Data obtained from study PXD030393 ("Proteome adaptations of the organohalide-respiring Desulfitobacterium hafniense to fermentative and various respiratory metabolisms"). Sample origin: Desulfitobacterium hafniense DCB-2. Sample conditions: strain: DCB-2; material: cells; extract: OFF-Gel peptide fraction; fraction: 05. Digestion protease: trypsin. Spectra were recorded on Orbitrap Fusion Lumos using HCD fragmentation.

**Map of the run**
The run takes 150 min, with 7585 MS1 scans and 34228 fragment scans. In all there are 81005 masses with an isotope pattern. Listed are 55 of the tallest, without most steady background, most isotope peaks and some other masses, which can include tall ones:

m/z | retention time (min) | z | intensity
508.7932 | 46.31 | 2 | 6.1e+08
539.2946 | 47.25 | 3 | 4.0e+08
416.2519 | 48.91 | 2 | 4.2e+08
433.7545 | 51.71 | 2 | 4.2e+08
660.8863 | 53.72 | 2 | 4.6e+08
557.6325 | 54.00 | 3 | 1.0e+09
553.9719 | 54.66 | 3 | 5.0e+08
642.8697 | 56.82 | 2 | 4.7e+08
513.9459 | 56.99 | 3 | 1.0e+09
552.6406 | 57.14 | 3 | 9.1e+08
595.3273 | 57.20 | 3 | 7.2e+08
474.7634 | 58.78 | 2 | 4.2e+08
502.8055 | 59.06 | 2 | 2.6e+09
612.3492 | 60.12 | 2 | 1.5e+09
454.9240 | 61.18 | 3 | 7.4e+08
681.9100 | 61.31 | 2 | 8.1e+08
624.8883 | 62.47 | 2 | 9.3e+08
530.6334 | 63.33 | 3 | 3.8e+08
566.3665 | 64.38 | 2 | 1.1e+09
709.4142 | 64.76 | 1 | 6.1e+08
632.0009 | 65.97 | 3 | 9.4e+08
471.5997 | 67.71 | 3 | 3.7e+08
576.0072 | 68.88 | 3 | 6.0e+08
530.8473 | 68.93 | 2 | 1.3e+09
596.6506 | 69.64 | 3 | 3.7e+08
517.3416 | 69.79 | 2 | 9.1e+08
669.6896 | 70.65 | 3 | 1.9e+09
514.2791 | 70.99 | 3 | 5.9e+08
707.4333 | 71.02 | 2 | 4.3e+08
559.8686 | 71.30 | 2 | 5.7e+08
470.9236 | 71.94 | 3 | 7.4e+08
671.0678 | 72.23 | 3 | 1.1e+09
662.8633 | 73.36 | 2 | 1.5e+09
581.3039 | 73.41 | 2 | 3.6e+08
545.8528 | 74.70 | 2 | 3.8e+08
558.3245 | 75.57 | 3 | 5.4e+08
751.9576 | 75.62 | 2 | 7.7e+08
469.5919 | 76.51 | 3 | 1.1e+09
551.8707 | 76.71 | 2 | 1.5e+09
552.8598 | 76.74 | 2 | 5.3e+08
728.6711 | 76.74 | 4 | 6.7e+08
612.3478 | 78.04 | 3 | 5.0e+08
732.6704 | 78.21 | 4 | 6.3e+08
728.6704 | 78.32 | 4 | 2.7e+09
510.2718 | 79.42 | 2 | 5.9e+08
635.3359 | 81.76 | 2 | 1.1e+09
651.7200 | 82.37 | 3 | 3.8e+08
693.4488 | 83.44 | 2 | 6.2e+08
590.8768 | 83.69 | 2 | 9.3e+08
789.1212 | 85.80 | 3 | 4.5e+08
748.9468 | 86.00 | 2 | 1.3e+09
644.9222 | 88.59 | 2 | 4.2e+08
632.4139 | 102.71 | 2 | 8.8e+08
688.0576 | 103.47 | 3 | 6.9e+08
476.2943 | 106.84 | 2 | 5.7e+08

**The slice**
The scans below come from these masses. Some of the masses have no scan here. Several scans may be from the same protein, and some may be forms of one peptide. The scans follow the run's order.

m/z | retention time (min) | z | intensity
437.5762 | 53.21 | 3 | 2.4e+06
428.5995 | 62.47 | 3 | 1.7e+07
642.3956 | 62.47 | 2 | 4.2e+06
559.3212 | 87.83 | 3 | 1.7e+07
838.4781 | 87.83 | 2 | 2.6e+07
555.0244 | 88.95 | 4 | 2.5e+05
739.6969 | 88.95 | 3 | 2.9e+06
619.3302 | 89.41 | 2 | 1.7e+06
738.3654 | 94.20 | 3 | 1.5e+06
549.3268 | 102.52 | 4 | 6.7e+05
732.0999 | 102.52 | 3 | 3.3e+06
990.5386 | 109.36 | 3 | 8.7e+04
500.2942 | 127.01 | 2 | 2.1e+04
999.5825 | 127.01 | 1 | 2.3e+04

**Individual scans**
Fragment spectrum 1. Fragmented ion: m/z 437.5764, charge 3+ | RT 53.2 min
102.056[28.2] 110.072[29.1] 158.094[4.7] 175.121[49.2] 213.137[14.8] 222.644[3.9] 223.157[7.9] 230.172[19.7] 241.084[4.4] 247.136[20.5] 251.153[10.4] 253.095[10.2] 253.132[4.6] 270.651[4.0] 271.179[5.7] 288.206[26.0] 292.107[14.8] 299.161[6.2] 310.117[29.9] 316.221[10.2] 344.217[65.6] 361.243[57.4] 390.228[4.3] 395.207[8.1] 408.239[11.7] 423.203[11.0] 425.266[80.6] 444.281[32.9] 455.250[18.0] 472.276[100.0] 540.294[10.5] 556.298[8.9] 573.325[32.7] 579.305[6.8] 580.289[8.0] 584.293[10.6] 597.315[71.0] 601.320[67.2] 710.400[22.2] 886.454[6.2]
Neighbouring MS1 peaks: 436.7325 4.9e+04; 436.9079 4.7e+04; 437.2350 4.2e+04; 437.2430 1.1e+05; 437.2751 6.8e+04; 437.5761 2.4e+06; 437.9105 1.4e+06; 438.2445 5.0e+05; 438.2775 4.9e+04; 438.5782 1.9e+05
Fragment assignments: 102.056 (imm. E), 110.072 (imm. H), 158.094 (y1-NH3), 175.121 (y1), 213.137 (y3 2+), 223.157 (internal HL-CO), 230.172 (cleaved tag), 251.153 (internal HL), 253.095 (internal DH), 270.651 (y4 2+), 271.179 (y2-NH3), 288.206 (y2), 299.161 (y5 2+), 310.117 (internal GDH), 316.221 (a1), 344.217 (b1), 408.239 (y3-NH3), 423.203 (internal LGDH), 425.266 (y3), 444.281 (a2), 455.250 (b2-NH3), 472.276 (b2), 540.294 (y4), 573.325 (a3), 579.305 (y5-H2O), 580.289 (y5-NH3), 584.293 (b3-NH3), 597.315 (y5), 601.320 (b3), 710.400 (y6), 886.454 (b6)
ID: (tmt)-NQELGDHLR [near certain, 99%]
Source protein: Methyl-accepting chemotaxis sensory transducer with Cache sensor (Dhaf_3478, B8FQ35)

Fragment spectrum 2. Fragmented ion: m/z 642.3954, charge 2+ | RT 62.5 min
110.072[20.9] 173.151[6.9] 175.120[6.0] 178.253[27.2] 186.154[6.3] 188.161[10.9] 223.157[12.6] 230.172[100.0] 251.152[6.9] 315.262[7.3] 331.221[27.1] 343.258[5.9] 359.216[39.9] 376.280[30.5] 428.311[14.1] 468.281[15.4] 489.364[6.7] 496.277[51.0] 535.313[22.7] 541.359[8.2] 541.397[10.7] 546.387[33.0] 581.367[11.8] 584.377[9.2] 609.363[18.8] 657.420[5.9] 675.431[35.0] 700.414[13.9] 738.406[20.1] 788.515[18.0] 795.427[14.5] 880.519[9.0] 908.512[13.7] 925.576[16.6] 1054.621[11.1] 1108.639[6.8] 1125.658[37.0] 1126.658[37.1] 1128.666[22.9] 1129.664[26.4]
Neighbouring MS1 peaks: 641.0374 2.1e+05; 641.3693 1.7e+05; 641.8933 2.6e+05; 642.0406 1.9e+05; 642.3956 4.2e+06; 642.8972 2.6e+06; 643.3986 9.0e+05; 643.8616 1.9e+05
Fragment assignments: 110.072 (imm. H), 223.157 (internal HI-CO), 230.172 (cleaved tag), 251.152 (internal HI), 331.221 (a1), 359.216 (b1), 376.280 (y1), 468.281 (a2), 489.364 (y2), 496.277 (b2), 546.387 (y3), 581.367 (a3), 609.363 (b3), 657.420 (y4-H2O), 675.431 (y4), 738.406 (b4), 788.515 (y5), 795.427 (b5), 880.519 (a6), 908.512 (b6), 925.576 (y6)
ID: (tmt)-EHIEGIK(tmt) [near certain, 99%]
Source protein: Signal transduction histidine kinase regulating citrate/malate metabolism (Dhaf_2424, B8FU38)

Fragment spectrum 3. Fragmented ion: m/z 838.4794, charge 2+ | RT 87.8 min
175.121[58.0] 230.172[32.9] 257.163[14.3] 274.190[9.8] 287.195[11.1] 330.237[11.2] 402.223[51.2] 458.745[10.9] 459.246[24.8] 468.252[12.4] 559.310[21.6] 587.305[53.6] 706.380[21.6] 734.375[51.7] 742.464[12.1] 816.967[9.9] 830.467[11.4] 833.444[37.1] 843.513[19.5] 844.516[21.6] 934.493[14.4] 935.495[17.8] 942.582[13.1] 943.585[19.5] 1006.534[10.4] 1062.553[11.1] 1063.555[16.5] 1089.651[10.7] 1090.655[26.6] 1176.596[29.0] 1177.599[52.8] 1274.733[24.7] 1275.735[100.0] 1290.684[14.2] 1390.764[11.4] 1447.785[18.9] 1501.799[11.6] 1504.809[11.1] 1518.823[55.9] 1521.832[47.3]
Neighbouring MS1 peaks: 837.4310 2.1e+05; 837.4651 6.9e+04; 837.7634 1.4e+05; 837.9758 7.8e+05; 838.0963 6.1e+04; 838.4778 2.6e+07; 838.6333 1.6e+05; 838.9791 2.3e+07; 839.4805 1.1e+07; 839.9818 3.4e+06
Fragment assignments: 175.121 (y1), 230.172 (cleaved tag), 257.163 (y2-NH3), 274.190 (y2), 287.195 (b1), 402.223 (b2), 459.246 (b3), 559.310 (a4), 587.305 (b4), 706.380 (a5), 734.375 (b5), 742.464 (y7), 833.444 (b6), 843.513 (y8), 934.493 (b7), 942.582 (y9), 1062.553 (b9), 1089.651 (y10), 1176.596 (b10), 1274.733 (y12)
ID: (tmt)-GDGQFVTAGNIIVR [near certain, 99%]
Source protein: Large ribosomal subunit protein bL27 (rpmA, B8FUS1)

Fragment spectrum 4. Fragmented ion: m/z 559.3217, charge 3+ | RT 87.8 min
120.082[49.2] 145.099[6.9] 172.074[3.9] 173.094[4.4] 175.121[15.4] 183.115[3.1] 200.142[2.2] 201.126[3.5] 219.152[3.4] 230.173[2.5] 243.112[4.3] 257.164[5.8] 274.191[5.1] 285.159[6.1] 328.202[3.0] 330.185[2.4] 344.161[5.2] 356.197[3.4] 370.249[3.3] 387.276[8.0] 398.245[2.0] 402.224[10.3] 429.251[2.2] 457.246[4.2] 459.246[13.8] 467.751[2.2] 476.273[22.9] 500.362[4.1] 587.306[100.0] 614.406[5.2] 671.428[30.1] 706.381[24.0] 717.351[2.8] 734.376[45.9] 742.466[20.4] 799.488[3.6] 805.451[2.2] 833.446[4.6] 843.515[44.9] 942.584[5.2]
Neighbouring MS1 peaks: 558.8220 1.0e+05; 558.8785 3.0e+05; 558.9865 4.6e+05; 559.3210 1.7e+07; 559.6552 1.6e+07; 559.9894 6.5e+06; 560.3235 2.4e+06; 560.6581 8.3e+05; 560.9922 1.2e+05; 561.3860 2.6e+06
The same neutral mass as scan 3, in a different charge state and at about the same time. Recurring here: scan 3's b4, b5, b6, y1, y2, y7, y8 and y9.
Fragment assignments: 120.082 (imm. F), 145.099 (internal TA-CO), 172.074 (internal GN), 173.094 (internal TA), 175.121 (y1), 183.115 (internal VT-H2O), 201.126 (internal VT), 230.173 (cleaved tag), 243.112 (internal AGN), 257.164 (y2-NH3), 274.191 (y2), 285.159 (internal GNI), 344.161 (internal TAGN), 356.197 (internal AGNI), 370.249 (y3-NH3), 387.276 (y3), 398.245 (internal GNII), 402.224 (b2), 459.246 (b3), 500.362 (y4), 587.306 (b4), 614.406 (y5), 671.428 (y6), 706.381 (a5), 717.351 (b5-NH3), 734.376 (b5), 742.466 (y7), 805.451 (a6), 833.446 (b6), 843.515 (y8), 942.584 (y9)
ID: (tmt)-GDGQFVTAGNIIVR [near certain, 99%]
Source protein: Large ribosomal subunit protein bL27 (rpmA, B8FUS1)

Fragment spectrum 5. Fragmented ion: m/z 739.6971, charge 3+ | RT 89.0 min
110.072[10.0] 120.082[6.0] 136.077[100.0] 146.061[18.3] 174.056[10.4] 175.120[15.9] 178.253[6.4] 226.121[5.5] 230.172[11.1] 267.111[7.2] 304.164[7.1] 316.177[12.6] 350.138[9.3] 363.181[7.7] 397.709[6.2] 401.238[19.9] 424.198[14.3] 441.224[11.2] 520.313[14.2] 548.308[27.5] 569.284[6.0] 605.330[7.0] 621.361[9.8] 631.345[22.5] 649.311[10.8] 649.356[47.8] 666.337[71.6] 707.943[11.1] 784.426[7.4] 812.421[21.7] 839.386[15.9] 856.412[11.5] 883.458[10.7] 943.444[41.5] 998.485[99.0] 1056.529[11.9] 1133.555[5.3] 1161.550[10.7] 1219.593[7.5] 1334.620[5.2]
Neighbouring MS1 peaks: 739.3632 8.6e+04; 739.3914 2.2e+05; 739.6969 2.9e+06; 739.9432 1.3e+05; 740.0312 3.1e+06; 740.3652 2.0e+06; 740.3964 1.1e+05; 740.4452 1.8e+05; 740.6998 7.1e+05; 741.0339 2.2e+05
Fragment assignments: 110.072 (imm. H), 120.082 (imm. F), 136.077 (imm. Y), 175.120 (y1), 226.121 (internal PQ), 230.172 (cleaved tag), 267.111 (internal HE), 304.164 (y2), 350.138 (internal YAD), 363.181 (internal PQH), 401.238 (b2), 424.198 (y3-NH3), 441.224 (y3), 520.313 (a3), 548.308 (b3), 569.284 (y4), 621.361 (a4), 631.345 (b4-H2O), 649.311 (y5-NH3), 649.356 (b4), 666.337 (y5), 784.426 (a5), 812.421 (b5), 839.386 (y6-NH3), 856.412 (y6), 883.458 (b6), 943.444 (y7), 998.485 (b7), 1056.529 (y8), 1133.555 (a8), 1161.550 (b8), 1219.593 (y9), 1334.620 (y10)
ID: (tmt)-GNFTYADYLSW(kyn)PQHER [very likely, 90%]
Source protein: Putative restriction endonuclease domain-containing protein (Dhaf_0120, B8FZA6)

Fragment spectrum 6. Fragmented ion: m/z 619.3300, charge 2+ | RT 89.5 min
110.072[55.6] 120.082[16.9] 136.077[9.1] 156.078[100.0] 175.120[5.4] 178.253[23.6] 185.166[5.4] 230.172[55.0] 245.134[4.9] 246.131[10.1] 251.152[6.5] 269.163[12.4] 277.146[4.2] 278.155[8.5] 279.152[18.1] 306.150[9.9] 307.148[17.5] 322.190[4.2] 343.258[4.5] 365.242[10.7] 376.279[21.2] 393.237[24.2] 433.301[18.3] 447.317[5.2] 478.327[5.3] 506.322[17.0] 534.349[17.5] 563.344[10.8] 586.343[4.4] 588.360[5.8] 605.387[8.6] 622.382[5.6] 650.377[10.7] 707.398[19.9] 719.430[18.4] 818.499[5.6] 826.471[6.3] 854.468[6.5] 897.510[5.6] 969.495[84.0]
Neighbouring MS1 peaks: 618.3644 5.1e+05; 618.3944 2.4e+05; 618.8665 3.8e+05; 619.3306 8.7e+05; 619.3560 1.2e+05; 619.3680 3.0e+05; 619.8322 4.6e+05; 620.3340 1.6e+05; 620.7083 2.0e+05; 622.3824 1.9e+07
Fragment assignments: 110.072 (imm. H), 120.082 (imm. F), 136.077 (imm. Y), 156.078 (y1), 230.172 (cleaved tag), 251.152 (y2-H2O), 269.163 (y2), 365.242 (a1), 393.237 (b1), 478.327 (a2), 506.322 (b2), 563.344 (b3), 622.382 (a4), 650.377 (b4), 707.398 (b5), 826.471 (a6), 854.468 (b6), 969.495 (b7)
ID: (tmt)-YLGSGFDIH [near certain, 99%]
Source protein: Cysteine--tRNA ligase (cysS, B8G1U2)

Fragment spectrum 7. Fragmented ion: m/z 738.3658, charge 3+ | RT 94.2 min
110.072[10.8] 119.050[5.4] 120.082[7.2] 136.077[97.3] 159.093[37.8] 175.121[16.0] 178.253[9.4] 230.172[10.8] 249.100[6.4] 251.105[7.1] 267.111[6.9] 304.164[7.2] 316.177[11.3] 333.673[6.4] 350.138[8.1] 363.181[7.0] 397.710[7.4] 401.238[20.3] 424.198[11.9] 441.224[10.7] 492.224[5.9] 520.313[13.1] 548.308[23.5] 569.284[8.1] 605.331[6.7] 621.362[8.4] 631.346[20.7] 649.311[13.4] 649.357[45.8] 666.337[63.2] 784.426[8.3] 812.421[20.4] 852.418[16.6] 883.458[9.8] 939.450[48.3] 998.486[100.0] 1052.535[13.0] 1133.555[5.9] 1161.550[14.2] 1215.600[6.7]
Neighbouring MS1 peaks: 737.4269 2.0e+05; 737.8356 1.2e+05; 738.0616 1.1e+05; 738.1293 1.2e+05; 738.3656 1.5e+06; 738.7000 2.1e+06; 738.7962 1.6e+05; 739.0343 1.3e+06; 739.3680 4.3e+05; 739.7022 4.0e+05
Compared with scan 5, this peptide measures about 3.99 Da lighter. Shared peaks include scan 5's b6, b7, b8, y1, y2, y3, y4 and y5. Shifted by that mass: scan 5's y6 to 852.418, y7 to 939.450, y8 to 1052.535, y9 to 1215.600.
Fragment assignments: 110.072 (imm. H), 120.082 (imm. F), 136.077 (imm. Y), 159.093 (imm. W), 175.121 (y1), 230.172 (cleaved tag), 249.100 (internal HE-H2O), 267.111 (internal HE), 304.164 (y2), 333.673 (y5 2+), 350.138 (internal YAD), 363.181 (internal PQH), 401.238 (b2), 424.198 (y3-NH3), 441.224 (y3), 492.224 (internal PQHE), 520.313 (a3), 548.308 (b3), 569.284 (y4), 621.362 (a4), 631.346 (b4-H2O), 649.311 (y5-NH3), 649.357 (b4), 666.337 (y5), 784.426 (a5), 812.421 (b5), 852.418 (y6), 883.458 (b6), 939.450 (y7), 998.486 (b7), 1052.535 (y8), 1133.555 (a8), 1161.550 (b8), 1215.600 (y9)
ID: (tmt)-GNFTYADYLSWPQHER [near certain, 99%]
Source protein: Putative restriction endonuclease domain-containing protein (Dhaf_0120, B8FZA6)

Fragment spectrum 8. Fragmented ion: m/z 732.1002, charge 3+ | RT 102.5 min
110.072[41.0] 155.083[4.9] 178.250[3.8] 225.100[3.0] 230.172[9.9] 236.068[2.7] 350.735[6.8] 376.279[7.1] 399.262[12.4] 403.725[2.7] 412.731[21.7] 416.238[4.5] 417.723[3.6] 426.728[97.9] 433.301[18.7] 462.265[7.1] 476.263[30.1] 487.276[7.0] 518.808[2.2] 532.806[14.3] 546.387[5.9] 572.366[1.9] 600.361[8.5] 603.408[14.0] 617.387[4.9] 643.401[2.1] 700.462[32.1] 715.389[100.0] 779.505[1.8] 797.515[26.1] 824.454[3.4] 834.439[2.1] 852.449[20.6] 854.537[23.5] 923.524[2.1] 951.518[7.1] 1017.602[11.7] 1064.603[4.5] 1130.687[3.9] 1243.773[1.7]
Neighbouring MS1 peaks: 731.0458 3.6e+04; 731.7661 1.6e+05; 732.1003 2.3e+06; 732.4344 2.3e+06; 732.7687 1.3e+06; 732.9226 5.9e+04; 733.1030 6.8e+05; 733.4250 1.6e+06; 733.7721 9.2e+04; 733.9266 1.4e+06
Fragment assignments: 110.072 (imm. H), 155.083 (internal GP), 230.172 (cleaved tag), 350.735 (y5 2+), 376.279 (y1), 399.262 (y6 2+), 416.238 (b2), 417.723 (b6-H2O 2+), 426.728 (b6 2+), 433.301 (y2), 476.263 (b7 2+), 487.276 (b3), 532.806 (b8 2+), 546.387 (y3), 572.366 (a4), 600.361 (b4), 603.408 (y4), 700.462 (y5), 715.389 (b5), 797.515 (y6), 824.454 (a6), 834.439 (b6-H2O), 852.449 (b6), 854.537 (y7), 923.524 (a7), 951.518 (b7), 1017.602 (y8), 1064.603 (b8), 1130.687 (y9), 1243.773 (y10)
ID: (tmt)-GEALDHVLLYGPPGLGK(tmt) [near certain, 99%]
Source protein: Holliday junction branch migration complex subunit RuvB (ruvB, B8FQV5)

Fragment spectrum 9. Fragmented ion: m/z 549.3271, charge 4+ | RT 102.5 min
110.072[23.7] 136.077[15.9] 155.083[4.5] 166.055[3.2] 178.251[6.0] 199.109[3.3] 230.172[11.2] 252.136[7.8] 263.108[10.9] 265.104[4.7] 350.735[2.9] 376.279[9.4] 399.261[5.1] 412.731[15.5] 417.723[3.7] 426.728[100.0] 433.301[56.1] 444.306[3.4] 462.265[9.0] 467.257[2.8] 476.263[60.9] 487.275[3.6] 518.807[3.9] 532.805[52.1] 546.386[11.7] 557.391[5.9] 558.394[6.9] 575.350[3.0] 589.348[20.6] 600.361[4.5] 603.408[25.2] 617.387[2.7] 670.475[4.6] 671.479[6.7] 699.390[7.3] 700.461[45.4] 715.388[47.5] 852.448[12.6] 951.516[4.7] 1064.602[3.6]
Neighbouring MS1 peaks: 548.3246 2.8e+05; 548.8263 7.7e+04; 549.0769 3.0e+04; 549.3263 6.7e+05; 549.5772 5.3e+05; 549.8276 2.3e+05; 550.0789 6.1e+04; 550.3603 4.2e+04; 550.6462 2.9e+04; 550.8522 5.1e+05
Same neutral mass as scan 8, at another charge and at about the same time. The peaks in common include that scan's b8 2+, y1, y2, y3, y4, y5, y5 2+ and y6 2+.
Fragment assignments: 110.072 (imm. H), 136.077 (imm. Y), 155.083 (internal GP), 230.172 (cleaved tag), 252.136 (internal GPP), 350.735 (y5 2+), 376.279 (y1), 399.261 (y6 2+), 417.723 (b6-H2O 2+), 426.728 (b6 2+), 433.301 (y2), 467.257 (b7-H2O 2+), 476.263 (b7 2+), 487.275 (b3), 532.805 (b8 2+), 546.386 (y3), 589.348 (b9 2+), 600.361 (b4), 603.408 (y4), 699.390 (b11 2+), 700.461 (y5), 715.388 (b5), 852.448 (b6), 951.516 (b7), 1064.602 (b8)
ID: (tmt)-GEALDHVLLYGPPGLGK(tmt) [near certain, 99%]
Source protein: Holliday junction branch migration complex subunit RuvB (ruvB, B8FQV5)

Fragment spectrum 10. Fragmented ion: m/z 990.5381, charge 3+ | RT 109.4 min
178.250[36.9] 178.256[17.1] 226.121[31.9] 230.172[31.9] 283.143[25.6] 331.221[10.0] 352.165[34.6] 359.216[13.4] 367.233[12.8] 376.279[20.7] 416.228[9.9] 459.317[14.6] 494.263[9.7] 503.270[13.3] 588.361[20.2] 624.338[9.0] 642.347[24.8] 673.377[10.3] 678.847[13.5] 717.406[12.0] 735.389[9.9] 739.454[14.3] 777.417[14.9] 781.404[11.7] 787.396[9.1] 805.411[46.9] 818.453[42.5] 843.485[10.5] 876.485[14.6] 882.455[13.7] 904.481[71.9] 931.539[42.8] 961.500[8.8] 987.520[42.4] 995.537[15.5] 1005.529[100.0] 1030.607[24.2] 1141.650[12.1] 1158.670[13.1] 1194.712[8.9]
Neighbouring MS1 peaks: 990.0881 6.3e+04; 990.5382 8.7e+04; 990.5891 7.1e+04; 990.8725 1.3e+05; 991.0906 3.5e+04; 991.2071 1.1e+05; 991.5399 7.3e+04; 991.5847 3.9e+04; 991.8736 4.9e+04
Fragment assignments: 226.121 (internal PQ), 230.172 (cleaved tag), 283.143 (internal PQG), 367.233 (b1), 376.279 (y1), 459.317 (y2-CH4SO), 494.263 (b7-H2O 2+), 503.270 (b7 2+), 588.361 (y3-CH4SO), 624.338 (b4-H2O), 642.347 (b4), 678.847 (b11-H2O 2+), 717.406 (y4-CH4SO), 735.389 (b12-H2O 2+), 777.417 (a5), 781.404 (y4), 787.396 (b5-H2O), 805.411 (b5), 818.453 (y5-CH4SO), 876.485 (a6), 882.455 (y5), 904.481 (b6), 931.539 (y6-CH4SO), 987.520 (b7-H2O), 995.537 (y6), 1005.529 (b7), 1030.607 (y7-CH4SO), 1158.670 (y8-CH4SO)
ID: (tmt)-HSSTYVTPQGSLFLQVLTEEM(ox)K(tmt) [very likely, 90%]
Source protein: DUF1934 domain-containing protein (Dhaf_4847, B8G0A6)

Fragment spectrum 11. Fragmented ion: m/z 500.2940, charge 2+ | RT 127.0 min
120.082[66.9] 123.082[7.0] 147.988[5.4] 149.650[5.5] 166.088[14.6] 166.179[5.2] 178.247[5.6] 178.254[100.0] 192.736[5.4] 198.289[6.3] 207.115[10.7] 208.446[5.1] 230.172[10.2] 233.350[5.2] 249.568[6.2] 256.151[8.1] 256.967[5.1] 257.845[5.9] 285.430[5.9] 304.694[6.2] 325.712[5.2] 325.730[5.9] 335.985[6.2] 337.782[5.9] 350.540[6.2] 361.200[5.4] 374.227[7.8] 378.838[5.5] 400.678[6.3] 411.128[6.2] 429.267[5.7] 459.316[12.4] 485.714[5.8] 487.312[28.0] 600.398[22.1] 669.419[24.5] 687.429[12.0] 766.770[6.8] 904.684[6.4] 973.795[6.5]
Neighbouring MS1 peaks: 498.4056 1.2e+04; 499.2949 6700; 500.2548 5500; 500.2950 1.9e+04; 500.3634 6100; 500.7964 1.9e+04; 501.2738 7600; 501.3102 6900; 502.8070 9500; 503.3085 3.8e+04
Fragment assignments: 120.082 (imm. F), 166.088 (y1), 230.172 (cleaved tag), 374.227 (b2), 459.316 (a3), 487.312 (b3), 600.398 (b4), 669.419 (b5-H2O), 687.429 (b5)
ID: (tmt)-GSLLSFF [near certain, 98%]
Source protein: Quaternary amine transport ATP-binding protein (Dhaf_2804, B8FXA9)

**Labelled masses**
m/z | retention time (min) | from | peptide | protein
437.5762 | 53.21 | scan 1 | (tmt)-NQELGDHLR | Methyl-accepting chemotaxis sensory transducer with Cache sensor (B8FQ35)
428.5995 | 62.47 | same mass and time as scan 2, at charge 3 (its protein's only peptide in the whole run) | (tmt)-EHIEGIK(tmt) | Signal transduction histidine kinase regulating citrate/malate metabolism (B8FU38) (rests on one peptide)
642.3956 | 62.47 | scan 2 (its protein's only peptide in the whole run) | (tmt)-EHIEGIK(tmt) | Signal transduction histidine kinase regulating citrate/malate metabolism (B8FU38) (rests on one peptide)
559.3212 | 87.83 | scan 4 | (tmt)-GDGQFVTAGNIIVR | rpmA
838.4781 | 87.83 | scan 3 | (tmt)-GDGQFVTAGNIIVR | rpmA
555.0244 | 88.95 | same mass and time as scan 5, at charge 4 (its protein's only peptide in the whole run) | (tmt)-GNFTYADYLSW(kyn)PQHER | Putative restriction endonuclease domain-containing protein (B8FZA6) (rests on one peptide)
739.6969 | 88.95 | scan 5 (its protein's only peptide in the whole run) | (tmt)-GNFTYADYLSW(kyn)PQHER | Putative restriction endonuclease domain-containing protein (B8FZA6) (rests on one peptide)
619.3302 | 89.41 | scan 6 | (tmt)-YLGSGFDIH | cysS
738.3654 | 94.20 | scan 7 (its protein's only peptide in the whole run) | (tmt)-GNFTYADYLSWPQHER | Putative restriction endonuclease domain-containing protein (B8FZA6) (rests on one peptide)
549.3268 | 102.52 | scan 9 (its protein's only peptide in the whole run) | (tmt)-GEALDHVLLYGPPGLGK(tmt) | ruvB (rests on one peptide)
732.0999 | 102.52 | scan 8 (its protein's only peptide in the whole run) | (tmt)-GEALDHVLLYGPPGLGK(tmt) | ruvB (rests on one peptide)
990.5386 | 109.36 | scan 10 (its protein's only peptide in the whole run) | (tmt)-HSSTYVTPQGSLFLQVLTEEM(ox)K(tmt) | DUF1934 domain-containing protein (B8G0A6) (rests on one peptide)
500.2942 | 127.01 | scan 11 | (tmt)-GSLLSFF | Quaternary amine transport ATP-binding protein (B8FXA9)
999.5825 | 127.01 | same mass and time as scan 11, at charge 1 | (tmt)-GSLLSFF | Quaternary amine transport ATP-binding protein (B8FXA9)